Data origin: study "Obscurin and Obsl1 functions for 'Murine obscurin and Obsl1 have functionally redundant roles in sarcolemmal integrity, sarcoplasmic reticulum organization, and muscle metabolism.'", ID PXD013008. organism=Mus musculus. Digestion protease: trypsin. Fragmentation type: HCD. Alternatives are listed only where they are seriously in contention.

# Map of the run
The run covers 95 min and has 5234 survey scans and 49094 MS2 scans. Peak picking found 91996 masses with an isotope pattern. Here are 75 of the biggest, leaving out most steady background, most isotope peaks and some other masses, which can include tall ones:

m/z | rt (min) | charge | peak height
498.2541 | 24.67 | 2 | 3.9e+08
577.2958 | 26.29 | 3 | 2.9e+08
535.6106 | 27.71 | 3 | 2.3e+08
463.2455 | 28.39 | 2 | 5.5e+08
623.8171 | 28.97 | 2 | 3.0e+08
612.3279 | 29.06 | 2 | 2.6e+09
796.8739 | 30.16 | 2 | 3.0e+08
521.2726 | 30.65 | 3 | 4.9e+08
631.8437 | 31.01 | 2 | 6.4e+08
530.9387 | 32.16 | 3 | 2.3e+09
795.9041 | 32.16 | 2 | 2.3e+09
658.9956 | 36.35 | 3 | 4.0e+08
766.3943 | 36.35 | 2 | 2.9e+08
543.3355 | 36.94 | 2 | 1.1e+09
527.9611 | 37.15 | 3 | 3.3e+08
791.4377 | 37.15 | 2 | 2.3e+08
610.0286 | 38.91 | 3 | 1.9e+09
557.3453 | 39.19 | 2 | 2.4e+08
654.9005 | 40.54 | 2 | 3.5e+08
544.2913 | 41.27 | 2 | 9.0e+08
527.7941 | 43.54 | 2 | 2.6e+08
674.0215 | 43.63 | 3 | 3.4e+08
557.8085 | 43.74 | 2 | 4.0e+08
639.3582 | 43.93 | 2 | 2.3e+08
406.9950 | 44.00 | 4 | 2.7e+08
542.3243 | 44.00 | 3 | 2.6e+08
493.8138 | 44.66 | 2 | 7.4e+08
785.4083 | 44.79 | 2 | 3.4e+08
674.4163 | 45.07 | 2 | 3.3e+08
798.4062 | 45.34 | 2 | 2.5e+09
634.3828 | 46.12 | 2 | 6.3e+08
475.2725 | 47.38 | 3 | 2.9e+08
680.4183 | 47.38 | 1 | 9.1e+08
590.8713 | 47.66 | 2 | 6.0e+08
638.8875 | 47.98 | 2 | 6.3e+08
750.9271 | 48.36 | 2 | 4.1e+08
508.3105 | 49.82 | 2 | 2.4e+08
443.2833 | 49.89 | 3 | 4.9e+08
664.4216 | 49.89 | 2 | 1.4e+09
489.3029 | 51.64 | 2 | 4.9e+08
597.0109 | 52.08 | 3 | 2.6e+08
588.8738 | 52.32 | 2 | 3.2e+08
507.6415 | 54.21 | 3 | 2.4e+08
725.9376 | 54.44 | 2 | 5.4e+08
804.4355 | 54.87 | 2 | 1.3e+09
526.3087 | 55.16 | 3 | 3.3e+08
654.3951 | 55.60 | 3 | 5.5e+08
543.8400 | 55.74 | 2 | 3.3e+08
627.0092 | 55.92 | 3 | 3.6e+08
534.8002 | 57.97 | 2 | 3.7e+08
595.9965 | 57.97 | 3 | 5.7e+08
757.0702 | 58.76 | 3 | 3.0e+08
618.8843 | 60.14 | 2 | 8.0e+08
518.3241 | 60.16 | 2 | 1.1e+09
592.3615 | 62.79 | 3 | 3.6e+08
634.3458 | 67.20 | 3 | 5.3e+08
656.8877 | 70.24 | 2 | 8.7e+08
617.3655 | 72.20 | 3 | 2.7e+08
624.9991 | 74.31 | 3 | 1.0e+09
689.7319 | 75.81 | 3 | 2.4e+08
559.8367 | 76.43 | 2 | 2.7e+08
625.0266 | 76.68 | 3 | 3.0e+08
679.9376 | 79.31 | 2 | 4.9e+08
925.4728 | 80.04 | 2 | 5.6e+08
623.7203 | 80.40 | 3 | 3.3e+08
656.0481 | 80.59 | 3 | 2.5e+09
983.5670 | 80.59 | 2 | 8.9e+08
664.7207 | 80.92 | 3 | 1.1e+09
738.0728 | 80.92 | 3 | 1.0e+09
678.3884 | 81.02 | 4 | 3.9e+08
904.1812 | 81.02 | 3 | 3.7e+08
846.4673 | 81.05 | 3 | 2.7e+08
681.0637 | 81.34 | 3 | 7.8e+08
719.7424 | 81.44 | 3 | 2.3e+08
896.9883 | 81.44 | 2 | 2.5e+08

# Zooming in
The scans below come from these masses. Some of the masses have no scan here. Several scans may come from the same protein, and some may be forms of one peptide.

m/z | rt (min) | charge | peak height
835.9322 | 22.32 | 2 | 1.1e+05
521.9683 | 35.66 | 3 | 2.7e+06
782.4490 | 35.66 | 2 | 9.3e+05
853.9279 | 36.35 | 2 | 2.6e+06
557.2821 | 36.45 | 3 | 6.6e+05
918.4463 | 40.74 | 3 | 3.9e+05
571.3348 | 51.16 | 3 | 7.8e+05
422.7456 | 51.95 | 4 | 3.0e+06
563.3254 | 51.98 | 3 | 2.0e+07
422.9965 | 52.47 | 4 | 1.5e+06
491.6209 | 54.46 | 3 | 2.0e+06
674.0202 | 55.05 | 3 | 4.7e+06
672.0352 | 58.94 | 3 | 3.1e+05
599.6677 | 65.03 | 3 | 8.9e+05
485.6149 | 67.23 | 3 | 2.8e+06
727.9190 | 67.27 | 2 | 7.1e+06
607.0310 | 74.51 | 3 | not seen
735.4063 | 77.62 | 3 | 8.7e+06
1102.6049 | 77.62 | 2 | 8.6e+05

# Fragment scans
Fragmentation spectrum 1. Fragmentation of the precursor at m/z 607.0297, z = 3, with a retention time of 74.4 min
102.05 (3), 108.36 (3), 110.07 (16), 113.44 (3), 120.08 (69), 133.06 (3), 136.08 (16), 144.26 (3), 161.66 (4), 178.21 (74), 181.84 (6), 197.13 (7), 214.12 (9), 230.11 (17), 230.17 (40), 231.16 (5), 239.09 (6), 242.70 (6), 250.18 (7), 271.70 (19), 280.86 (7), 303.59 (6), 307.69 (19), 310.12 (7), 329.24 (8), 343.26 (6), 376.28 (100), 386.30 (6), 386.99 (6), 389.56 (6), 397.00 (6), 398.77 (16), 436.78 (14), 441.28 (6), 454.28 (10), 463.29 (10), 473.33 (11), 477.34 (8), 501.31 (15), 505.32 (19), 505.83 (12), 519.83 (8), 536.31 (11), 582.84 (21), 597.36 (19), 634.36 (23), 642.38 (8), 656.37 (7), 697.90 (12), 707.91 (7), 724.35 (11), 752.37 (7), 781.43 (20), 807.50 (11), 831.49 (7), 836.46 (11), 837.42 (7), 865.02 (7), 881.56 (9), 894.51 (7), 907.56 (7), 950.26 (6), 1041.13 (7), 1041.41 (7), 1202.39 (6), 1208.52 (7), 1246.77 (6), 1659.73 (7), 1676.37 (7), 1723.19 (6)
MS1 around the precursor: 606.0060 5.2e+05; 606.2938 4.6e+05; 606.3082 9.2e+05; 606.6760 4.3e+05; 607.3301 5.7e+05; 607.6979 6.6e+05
Top candidate: [TMT6plex]-IRDPLTLFEEK[TMT6plex]
P(correct): 0.99
Source protein: Glutamate--cysteine ligase catalytic subunit (Gclc, P97494)
Assignments: 376.28 y1; 505.32 y2; 634.36 y3; 781.43 y4; 894.51 y5; 343.26 b1; 250.18 b2²⁺; 307.69 b3²⁺; 463.29 b6²⁺; 519.83 b7²⁺; 597.36 b3-NH3; 807.50 b5-NH3; 907.56 b6-H2O; 454.28 b6-H2O²⁺; 102.05 imm. E; 120.08 imm. F; 230.17 cleaved tag

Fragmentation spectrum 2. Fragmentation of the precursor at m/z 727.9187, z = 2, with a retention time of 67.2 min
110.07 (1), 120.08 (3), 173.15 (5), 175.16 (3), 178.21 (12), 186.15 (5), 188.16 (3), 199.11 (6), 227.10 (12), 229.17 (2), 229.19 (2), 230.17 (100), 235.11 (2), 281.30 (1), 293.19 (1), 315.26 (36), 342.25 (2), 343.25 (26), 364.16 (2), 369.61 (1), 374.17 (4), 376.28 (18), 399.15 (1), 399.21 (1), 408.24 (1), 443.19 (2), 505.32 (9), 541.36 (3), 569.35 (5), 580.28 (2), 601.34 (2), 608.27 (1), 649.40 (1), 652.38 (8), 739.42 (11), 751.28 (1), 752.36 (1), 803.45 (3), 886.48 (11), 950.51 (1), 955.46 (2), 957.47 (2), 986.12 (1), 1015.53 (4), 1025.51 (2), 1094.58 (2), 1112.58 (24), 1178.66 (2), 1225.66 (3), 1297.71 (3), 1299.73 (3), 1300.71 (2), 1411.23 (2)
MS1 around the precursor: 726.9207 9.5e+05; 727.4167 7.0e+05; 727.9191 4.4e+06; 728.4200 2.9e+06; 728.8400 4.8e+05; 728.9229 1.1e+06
Top candidate: [TMT6plex]-LPEFSFEK[TMT6plex]
P(correct): 0.99
Source protein: Endoplasmic reticulum junction formation protein lunapark (Lnpk, Q7TQ95)
Assignments: 376.28 y1; 505.32 y2; 652.38 y3; 739.42 y4; 886.48 y5; 1015.53 y6; 1112.58 y7; 343.25 b1; 569.35 b3; 803.45 b5; 1094.58 y7-H2O; 315.26 a1; 541.36 a3; 199.11 PE-CO internal; 227.10 PE internal; 235.11 FS internal; 374.17 PEF internal; 608.27 PEFSF internal; 120.08 imm. F; 230.17 cleaved tag

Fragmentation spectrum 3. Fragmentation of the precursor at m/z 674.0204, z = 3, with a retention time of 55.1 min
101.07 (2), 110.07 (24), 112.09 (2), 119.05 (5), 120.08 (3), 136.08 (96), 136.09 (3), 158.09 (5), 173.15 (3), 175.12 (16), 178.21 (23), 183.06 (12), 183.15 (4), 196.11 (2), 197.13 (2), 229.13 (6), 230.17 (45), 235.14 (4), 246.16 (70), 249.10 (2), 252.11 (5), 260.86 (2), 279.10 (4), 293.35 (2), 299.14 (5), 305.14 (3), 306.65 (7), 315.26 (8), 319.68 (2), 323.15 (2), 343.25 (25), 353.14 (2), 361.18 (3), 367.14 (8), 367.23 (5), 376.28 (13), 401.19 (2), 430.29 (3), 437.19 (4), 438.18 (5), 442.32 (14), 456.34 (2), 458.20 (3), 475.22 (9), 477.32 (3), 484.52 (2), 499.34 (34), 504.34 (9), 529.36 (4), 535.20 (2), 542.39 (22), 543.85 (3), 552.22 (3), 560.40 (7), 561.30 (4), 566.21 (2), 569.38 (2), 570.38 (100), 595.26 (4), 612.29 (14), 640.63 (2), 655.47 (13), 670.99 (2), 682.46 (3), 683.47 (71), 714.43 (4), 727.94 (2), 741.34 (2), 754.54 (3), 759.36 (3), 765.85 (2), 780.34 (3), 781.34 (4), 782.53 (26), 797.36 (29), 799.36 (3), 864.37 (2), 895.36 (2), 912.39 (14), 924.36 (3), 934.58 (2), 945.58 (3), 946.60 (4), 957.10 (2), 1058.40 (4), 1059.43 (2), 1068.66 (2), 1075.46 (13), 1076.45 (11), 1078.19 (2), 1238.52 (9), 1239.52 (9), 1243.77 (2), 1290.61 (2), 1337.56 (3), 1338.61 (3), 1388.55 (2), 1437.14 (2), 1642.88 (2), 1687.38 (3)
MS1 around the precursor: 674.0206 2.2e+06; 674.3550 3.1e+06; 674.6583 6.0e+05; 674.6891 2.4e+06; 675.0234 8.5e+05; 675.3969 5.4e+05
Top candidate: [TMT6plex]-LVGAIVYYDGQHNDAR
P(correct): 0.99
Source protein: Glycerol-3-phosphate dehydrogenase, mitochondrial (Gpd2, Q64521)
Assignments: 175.12 y1; 246.16 y2; 361.18 y3; 475.22 y4; 612.29 y5; 306.65 y5²⁺; 797.36 y7; 912.39 y8; 1075.46 y9; 1238.52 y10; 343.25 b1; 442.32 b2; 499.34 b3; 570.38 b4; 683.47 b5; 782.53 b6; 158.09 y1-NH3; 229.13 y2-NH3; 458.20 y4-NH3; 595.26 y5-NH3; 780.34 y7-NH3; 895.36 y8-NH3; 315.26 a1; 542.39 a4; 655.47 a5; 754.54 a6; 252.11 HN internal; 279.10 YD internal; 323.15 GQH internal; 367.14 HND internal; 437.19 GQHN internal; 101.07 imm. Q; 110.07 imm. H; 112.09 imm. R-NH3; 136.08 imm. Y; 230.17 cleaved tag; 1239.52 y10 isotope

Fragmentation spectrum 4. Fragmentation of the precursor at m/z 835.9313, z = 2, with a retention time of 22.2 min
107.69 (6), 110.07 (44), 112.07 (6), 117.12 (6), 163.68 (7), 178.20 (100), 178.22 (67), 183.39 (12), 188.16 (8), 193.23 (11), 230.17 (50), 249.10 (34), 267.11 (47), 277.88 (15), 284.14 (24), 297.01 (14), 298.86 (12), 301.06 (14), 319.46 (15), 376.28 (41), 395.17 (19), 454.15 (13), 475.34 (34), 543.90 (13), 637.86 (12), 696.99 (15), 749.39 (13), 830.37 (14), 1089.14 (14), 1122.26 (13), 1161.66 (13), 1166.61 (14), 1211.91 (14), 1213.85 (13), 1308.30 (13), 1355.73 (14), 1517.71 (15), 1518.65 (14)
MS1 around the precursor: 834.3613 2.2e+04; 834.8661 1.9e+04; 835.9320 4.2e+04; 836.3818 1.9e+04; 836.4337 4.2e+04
Top candidate: [Acetyl]-SHQTGIQASEDVK[TMT6plex]
P(correct): 0.70
Source protein: Twinfilin-1 (Twf1, Q91YR1), if the peptide is right
Assignments: 376.28 y1; 475.34 y2; 267.11 b2; 395.17 b3; 249.10 b2-H2O; 110.07 imm. H; 230.17 cleaved tag

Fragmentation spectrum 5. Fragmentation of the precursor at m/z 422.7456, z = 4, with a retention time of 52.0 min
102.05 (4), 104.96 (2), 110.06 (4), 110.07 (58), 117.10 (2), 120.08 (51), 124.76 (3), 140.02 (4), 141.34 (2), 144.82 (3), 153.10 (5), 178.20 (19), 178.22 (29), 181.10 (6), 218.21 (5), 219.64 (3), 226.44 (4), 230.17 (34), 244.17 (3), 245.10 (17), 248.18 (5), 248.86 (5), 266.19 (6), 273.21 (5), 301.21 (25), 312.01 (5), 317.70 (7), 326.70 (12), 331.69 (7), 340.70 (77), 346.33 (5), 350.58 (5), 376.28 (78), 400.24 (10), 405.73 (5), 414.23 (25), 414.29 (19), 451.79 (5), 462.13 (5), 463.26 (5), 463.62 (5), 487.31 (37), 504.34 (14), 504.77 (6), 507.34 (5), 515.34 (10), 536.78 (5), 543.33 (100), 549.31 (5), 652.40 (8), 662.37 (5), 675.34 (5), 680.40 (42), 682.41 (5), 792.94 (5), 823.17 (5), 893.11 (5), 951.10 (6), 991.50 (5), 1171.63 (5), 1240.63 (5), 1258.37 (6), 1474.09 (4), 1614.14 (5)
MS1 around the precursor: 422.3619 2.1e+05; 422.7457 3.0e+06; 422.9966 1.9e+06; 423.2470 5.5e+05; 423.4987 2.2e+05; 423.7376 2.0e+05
Top candidate: [TMT6plex]-ALEHFPM[Oxidation]LQK[TMT6plex]
P(correct): 0.99
Source protein: Glycerol-3-phosphate dehydrogenase, mitochondrial (Gpd2, Q64521)
Assignments: 376.28 y1; 504.34 y2; 463.26 y9³⁺; 301.21 b1; 414.29 b2; 543.33 b3; 680.40 b4; 340.70 b4²⁺; 414.23 b5²⁺; 487.31 y2-NH3; 331.69 b4-H2O²⁺; 273.21 a1; 515.34 a3; 652.40 a4; 245.10 PM[Oxidation] internal; 102.05 imm. E; 110.07 imm. H; 120.08 imm. F; 230.17 cleaved tag

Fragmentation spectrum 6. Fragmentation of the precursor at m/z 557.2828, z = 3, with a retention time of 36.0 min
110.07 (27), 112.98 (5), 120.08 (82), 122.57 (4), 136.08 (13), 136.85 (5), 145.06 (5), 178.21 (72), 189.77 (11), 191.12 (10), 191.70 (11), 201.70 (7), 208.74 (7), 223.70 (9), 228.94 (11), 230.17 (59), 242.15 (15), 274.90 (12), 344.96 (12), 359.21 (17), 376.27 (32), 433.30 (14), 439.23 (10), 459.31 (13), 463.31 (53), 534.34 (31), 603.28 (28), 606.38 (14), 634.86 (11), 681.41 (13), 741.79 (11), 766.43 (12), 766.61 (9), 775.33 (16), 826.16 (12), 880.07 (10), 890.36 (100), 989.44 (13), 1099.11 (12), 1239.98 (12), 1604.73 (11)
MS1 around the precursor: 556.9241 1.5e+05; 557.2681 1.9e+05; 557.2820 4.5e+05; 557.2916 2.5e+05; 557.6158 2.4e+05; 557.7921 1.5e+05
Top candidate: [TMT6plex]-EEN[Deamidated]GDDVFASK[TMT6plex]
P(correct): 0.98
Source protein: CapZ-interacting protein (Rcsd1, Q3UZA1)
Assignments: 376.27 y1; 463.31 y2; 534.34 y3; 681.41 y4; 359.21 b1; 603.28 b3; 775.33 b5; 890.36 b6; 989.44 b7; 120.08 imm. F; 230.17 cleaved tag

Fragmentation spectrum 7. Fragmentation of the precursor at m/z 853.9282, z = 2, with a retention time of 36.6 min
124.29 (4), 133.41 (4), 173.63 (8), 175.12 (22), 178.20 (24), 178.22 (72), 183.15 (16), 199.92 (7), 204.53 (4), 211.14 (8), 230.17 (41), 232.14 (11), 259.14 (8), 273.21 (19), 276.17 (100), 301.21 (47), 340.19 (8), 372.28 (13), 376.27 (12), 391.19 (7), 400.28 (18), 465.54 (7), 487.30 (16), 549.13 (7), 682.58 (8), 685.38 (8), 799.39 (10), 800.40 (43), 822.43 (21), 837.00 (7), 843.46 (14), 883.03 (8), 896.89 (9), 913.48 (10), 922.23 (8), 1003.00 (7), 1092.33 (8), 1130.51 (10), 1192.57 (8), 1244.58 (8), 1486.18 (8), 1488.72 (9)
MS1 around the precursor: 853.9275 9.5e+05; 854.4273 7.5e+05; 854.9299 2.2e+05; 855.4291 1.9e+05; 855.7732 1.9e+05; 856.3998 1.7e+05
Top candidate: [TMT6plex]-AVSM[Oxidation]DDIPIEDTR
P(correct): 0.99
Source protein: CapZ-interacting protein (Rcsd1, Q3UZA1)
Assignments: 175.12 y1; 276.17 y2; 391.19 y3; 843.46 y7; 301.21 b1; 400.28 b2; 487.30 b3; 259.14 y2-NH3; 800.40 b6-CH4SO; 913.48 b7-CH4SO; 273.21 a1; 372.28 a2; 340.19 PIE internal; 230.17 cleaved tag

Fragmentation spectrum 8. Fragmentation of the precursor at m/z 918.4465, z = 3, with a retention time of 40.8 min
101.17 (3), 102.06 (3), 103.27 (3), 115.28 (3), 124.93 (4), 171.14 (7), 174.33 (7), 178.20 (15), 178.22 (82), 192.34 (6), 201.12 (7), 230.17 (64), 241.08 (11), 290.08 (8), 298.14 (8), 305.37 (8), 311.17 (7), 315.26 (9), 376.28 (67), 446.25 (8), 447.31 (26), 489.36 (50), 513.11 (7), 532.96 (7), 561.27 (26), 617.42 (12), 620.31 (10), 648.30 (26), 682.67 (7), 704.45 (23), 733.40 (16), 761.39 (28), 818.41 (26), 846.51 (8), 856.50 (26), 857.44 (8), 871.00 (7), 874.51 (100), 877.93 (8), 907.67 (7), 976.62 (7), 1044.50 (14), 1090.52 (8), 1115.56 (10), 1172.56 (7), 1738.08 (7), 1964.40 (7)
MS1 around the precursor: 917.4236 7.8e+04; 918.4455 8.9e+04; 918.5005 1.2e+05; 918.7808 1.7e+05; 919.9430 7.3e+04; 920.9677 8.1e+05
Top candidate: [TMT6plex]-SEDSIGPEAGC[Carbamidomethyl]EEEGSSVSGLAK[TMT6plex]
P(correct): 0.99
Source protein: Clustered mitochondria protein homolog (Cluh, Q5SW19)
Assignments: 376.28 y1; 447.31 y2; 617.42 y4; 704.45 y5; 446.25 b2; 561.27 b3; 648.30 b4; 761.39 b5; 818.41 b6; 1044.50 b8; 1172.56 b10; 620.31 a4; 733.40 a5; 298.14 PEA internal; 102.06 imm. E; 230.17 cleaved tag

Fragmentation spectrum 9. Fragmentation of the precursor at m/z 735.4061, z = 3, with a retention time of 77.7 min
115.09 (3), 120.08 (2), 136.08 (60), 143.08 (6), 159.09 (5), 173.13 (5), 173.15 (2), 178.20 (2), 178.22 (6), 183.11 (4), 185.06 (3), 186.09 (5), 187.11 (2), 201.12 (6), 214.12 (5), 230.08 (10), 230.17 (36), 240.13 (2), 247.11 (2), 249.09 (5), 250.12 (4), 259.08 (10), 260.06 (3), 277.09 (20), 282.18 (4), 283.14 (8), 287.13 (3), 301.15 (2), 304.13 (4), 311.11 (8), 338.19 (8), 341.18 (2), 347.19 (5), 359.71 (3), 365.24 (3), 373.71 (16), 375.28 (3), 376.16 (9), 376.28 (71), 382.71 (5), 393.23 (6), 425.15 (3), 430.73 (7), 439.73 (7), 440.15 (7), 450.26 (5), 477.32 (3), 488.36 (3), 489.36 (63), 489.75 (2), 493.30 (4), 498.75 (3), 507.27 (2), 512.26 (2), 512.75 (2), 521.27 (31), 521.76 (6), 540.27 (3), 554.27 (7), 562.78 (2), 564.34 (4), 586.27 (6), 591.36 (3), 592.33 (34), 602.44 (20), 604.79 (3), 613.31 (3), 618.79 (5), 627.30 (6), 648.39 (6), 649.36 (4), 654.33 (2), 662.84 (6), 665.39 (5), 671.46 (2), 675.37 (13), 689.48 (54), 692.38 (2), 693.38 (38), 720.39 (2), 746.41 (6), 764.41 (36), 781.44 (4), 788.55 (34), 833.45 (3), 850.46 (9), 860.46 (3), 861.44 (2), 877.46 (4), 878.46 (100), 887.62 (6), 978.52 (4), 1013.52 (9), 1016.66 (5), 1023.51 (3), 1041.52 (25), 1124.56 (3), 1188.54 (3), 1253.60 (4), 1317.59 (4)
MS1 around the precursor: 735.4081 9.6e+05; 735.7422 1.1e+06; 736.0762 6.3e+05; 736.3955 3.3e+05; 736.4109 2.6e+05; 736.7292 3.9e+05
Top candidate: [TMT6plex]-YGAATANYM[Oxidation]EVVSLLK[TMT6plex]
P(correct): 0.99
Source protein: Glycerol-3-phosphate dehydrogenase, mitochondrial (Gpd2, Q64521)
Assignments: 376.28 y1; 489.36 y2; 602.44 y3; 689.48 y4; 788.55 y5; 887.62 y6; 1016.66 y7; 393.23 b1; 450.26 b2; 592.33 b4; 693.38 b5; 764.41 b6; 878.46 b7; 1041.52 b8; 1317.59 b10; 671.46 y4-H2O; 675.37 b5-H2O; 746.41 b6-H2O; 861.44 b7-NH3; 1023.51 b8-H2O; 1124.56 b9-CH4SO; 1253.60 b10-CH4SO; 365.24 a1; 493.30 a3; 665.39 a5; 850.46 a7; 115.09 AA-CO internal; 143.08 AA internal; 173.13 SL-CO internal; 183.11 SL-H2O internal; 186.09 AN internal; 187.11 VS internal; 201.12 SL internal; 249.09 M[Oxidation]E-CO internal; 259.08 M[Oxidation]E-H2O internal; 277.09 M[Oxidation]E internal; 287.13 TAN internal; 301.15 GAAT internal; 311.11 YM[Oxidation] internal; 376.16 M[Oxidation]EV internal; 425.15 NYM[Oxidation] internal; 440.15 YM[Oxidation]E internal; 136.08 imm. Y; 230.17 cleaved tag

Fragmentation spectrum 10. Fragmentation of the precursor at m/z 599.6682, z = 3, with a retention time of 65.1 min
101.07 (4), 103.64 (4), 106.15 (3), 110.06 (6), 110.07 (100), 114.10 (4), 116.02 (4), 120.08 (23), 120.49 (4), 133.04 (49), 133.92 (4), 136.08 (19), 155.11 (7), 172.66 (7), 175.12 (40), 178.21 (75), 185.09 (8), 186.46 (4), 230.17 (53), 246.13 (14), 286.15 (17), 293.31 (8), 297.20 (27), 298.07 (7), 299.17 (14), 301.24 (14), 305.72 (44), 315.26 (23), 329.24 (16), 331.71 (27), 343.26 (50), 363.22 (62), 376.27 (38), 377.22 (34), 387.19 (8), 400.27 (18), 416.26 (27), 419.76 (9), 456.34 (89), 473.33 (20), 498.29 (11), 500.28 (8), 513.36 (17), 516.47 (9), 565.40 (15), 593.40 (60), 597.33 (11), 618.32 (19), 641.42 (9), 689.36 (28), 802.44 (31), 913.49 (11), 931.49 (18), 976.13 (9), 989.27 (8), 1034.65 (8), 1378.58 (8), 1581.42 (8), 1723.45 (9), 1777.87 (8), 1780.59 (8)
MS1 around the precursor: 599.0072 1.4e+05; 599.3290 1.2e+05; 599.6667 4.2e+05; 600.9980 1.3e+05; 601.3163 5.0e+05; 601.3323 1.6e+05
Top candidate: [TMT6plex]-ILHC[Carbamidomethyl]LELASDIQR
P(correct): 0.99
Source protein: Biliverdin reductase A (Blvra, Q9CY64)
Assignments: 175.12 y1; 416.26 y3; 618.32 y5; 689.36 y6; 802.44 y7; 931.49 y8; 343.26 b1; 456.34 b2; 593.40 b3; 297.20 b3²⁺; 377.22 b4²⁺; 498.29 b6²⁺; 286.15 y2-NH3; 315.26 a1; 565.40 a3; 387.19 LASD internal; 101.07 imm. Q; 110.07 imm. H; 133.04 imm. C(cam); 230.17 cleaved tag

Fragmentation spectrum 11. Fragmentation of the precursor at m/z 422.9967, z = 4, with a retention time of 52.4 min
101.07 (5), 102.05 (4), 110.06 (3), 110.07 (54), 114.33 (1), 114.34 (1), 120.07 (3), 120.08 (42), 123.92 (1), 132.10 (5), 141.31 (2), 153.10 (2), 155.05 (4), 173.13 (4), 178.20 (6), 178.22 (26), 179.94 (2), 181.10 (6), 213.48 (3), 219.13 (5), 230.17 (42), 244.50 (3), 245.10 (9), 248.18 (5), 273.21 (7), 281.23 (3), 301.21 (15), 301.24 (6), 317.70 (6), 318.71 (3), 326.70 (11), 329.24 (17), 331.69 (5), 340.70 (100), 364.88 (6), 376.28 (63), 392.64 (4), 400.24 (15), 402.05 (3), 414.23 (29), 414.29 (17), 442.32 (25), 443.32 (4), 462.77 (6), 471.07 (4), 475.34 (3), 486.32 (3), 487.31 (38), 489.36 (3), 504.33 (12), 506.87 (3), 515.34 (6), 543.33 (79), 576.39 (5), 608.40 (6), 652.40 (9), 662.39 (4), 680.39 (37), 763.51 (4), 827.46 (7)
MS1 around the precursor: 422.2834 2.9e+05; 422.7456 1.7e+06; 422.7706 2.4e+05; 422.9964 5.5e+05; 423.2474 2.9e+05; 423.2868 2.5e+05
Top candidate: [TMT6plex]-ALEHFPM[Oxidation]LQK[TMT6plex] selected as M+1
P(correct): 0.98
Source protein: Glycerol-3-phosphate dehydrogenase, mitochondrial (Gpd2, Q64521)
Assignments: 376.28 y1; 504.33 y2; 301.21 b1; 414.29 b2; 543.33 b3; 680.39 b4; 340.70 b4²⁺; 827.46 b5; 414.23 b5²⁺; 462.77 b6²⁺; 487.31 y2-NH3; 331.69 b4-H2O²⁺; 273.21 a1; 515.34 a3; 652.40 a4; 245.10 PM[Oxidation] internal; 101.07 imm. Q; 102.05 imm. E; 110.07 imm. H; 120.08 imm. F; 230.17 cleaved tag

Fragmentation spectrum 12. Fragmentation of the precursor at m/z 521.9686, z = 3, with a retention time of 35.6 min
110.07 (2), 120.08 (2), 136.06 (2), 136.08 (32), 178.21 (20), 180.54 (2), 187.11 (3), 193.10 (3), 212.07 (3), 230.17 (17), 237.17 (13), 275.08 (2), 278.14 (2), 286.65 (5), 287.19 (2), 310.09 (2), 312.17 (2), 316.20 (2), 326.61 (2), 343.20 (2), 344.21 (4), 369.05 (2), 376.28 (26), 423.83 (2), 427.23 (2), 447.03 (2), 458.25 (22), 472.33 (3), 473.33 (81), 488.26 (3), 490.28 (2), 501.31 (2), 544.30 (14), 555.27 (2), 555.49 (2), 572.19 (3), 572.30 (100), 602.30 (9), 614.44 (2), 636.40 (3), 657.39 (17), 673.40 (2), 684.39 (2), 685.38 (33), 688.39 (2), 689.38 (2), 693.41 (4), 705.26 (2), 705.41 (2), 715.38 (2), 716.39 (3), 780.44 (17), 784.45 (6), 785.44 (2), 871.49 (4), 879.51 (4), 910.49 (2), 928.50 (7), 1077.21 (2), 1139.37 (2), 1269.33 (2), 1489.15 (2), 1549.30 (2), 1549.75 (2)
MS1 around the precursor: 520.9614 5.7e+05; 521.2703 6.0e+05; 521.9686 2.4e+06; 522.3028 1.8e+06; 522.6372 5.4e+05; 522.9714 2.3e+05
Top candidate: [TMT6plex]-GGNNLVSGYPK[TMT6plex]
P(correct): 0.99
Source protein: Hemopexin (Hpx, Q91X72)
Assignments: 376.28 y1; 473.33 y2; 237.17 y2²⁺; 636.40 y3; 693.41 y4; 780.44 y5; 879.51 y6; 287.19 b1; 344.21 b2; 458.25 b3; 572.30 b4; 685.38 b5; 784.45 b6; 871.49 b7; 928.50 b8; 555.27 b4-NH3; 544.30 a4; 657.39 a5; 187.11 VS internal; 136.08 imm. Y; 230.17 cleaved tag

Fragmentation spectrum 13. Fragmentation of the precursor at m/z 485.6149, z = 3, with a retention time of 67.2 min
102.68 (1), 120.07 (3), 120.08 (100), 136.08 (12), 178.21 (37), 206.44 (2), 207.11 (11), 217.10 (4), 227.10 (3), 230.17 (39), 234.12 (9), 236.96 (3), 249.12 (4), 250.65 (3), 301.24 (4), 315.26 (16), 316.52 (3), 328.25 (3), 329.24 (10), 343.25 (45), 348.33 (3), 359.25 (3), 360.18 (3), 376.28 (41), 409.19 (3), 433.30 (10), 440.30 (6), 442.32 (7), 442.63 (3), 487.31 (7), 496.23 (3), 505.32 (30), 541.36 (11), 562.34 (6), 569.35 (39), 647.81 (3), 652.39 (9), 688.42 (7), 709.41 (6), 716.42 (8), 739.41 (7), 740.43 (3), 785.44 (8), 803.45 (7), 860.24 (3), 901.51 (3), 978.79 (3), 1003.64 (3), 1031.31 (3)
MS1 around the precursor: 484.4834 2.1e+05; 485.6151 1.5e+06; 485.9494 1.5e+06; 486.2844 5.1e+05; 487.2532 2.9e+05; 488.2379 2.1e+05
The same neutral mass as scan 2, in a different charge state and at about the same time. The peaks in common include that scan's b1, b3, b5, y1, y2, y3 and y4.
Top candidate: [TMT6plex]-LPEFSFEK[TMT6plex]
P(correct): 0.99
Source protein: Endoplasmic reticulum junction formation protein lunapark (Lnpk, Q7TQ95)
Assignments: 376.28 y1; 505.32 y2; 652.39 y3; 739.41 y4; 343.25 b1; 440.30 b2; 569.35 b3; 716.42 b4; 803.45 b5; 359.25 y1-NH3; 487.31 y2-H2O; 785.44 b5-H2O; 315.26 a1; 541.36 a3; 688.42 a4; 227.10 PE internal; 120.08 imm. F; 230.17 cleaved tag

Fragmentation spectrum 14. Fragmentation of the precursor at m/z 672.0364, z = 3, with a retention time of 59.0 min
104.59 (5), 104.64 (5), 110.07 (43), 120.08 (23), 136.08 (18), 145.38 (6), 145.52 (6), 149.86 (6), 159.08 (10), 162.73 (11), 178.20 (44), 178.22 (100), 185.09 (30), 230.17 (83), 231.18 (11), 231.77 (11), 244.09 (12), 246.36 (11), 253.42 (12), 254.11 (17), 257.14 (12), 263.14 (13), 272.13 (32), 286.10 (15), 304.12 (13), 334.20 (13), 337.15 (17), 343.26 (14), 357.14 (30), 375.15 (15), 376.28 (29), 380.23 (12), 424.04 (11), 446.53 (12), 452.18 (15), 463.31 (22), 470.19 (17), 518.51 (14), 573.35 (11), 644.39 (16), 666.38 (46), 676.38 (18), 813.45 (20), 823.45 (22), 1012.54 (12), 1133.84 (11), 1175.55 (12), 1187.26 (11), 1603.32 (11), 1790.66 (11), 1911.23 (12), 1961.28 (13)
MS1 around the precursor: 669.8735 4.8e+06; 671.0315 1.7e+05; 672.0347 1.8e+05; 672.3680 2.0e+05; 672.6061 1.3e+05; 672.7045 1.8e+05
Top candidate: [TMT6plex]-HALDFIQHFNEGK[TMT6plex]
P(correct): 0.75
Source protein: Aspartoacylase (Aspa, Q8R3P0), if the peptide is right
Assignments: 376.28 y1; 676.38 y4; 823.45 y5; 666.38 b4; 813.45 b5; 110.07 imm. H; 120.08 imm. F; 230.17 cleaved tag

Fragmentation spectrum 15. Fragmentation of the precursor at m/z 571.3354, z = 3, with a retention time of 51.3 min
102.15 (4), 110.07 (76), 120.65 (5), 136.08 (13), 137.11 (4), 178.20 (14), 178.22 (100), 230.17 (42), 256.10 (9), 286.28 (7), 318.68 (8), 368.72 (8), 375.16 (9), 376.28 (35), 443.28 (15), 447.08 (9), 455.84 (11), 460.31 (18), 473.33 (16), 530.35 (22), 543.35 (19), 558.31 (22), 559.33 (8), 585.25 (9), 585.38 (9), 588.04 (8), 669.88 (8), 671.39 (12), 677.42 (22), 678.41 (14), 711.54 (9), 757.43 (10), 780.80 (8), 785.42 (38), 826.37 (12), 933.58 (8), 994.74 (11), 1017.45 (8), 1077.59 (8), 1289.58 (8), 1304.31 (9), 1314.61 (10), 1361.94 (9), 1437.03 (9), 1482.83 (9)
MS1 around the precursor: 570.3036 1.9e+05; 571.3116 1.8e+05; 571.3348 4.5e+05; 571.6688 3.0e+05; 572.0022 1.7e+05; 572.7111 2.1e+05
Top candidate: [TMT6plex]-AQEINHLFGPK[TMT6plex]
P(correct): 0.99
Source protein: Aspartoacylase (Aspa, Q8R3P0)
Assignments: 376.28 y1; 473.33 y2; 530.35 y3; 677.42 y4; 558.31 b3; 671.39 b4; 785.42 b5; 110.07 imm. H; 230.17 cleaved tag

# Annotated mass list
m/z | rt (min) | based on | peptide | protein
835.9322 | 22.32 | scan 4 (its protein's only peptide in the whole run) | [Acetyl]-SHQTGIQASEDVK[TMT6plex] (uncertain) | Twf1, if the peptide is right (rests on one peptide)
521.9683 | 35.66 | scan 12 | [TMT6plex]-GGNNLVSGYPK[TMT6plex] | Hpx
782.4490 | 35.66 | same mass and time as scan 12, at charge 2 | [TMT6plex]-GGNNLVSGYPK[TMT6plex] | Hpx
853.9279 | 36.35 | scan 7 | [TMT6plex]-AVSM[Oxidation]DDIPIEDTR | Rcsd1
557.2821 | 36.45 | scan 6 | [TMT6plex]-EEN[Deamidated]GDDVFASK[TMT6plex] | Rcsd1
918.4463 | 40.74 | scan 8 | [TMT6plex]-SEDSIGPEAGC[Carbamidomethyl]EEEGSSVSGLAK[TMT6plex] | Cluh
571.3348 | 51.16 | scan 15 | [TMT6plex]-AQEINHLFGPK[TMT6plex] | Aspa
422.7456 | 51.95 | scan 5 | [TMT6plex]-ALEHFPM[Oxidation]LQK[TMT6plex] | Gpd2
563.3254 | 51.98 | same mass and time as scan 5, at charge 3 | [TMT6plex]-ALEHFPM[Oxidation]LQK[TMT6plex] | Gpd2
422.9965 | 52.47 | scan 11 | [TMT6plex]-ALEHFPM[Oxidation]LQK[TMT6plex] selected as M+1 | Gpd2
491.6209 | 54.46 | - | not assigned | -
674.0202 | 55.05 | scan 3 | [TMT6plex]-LVGAIVYYDGQHNDAR | Gpd2
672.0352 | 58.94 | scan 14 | [TMT6plex]-HALDFIQHFNEGK[TMT6plex] (uncertain) | Aspa, if the peptide is right
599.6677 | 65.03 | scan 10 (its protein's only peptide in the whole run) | [TMT6plex]-ILHC[Carbamidomethyl]LELASDIQR | Blvra (rests on one peptide)
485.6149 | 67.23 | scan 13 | [TMT6plex]-LPEFSFEK[TMT6plex] | Lnpk
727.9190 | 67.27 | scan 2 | [TMT6plex]-LPEFSFEK[TMT6plex] | Lnpk
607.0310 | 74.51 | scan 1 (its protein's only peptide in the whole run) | [TMT6plex]-IRDPLTLFEEK[TMT6plex] | Gclc (rests on one peptide)
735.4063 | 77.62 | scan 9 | [TMT6plex]-YGAATANYM[Oxidation]EVVSLLK[TMT6plex] | Gpd2
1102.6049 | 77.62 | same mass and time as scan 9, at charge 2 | [TMT6plex]-YGAATANYM[Oxidation]EVVSLLK[TMT6plex] | Gpd2

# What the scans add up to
- Scans 3, 5, 9 and 11: 3 peptides of Glycerol-3-phosphate dehydrogenase, mitochondrial (Gpd2, Q64521). These scans cover residues 200-209, 212-227 and 239-254 of its 727 residues.
- Scans 6 and 7: 2 peptides of CapZ-interacting protein (Rcsd1, Q3UZA1). These scans cover residues 200-210 and 399-411 of its 412 residues.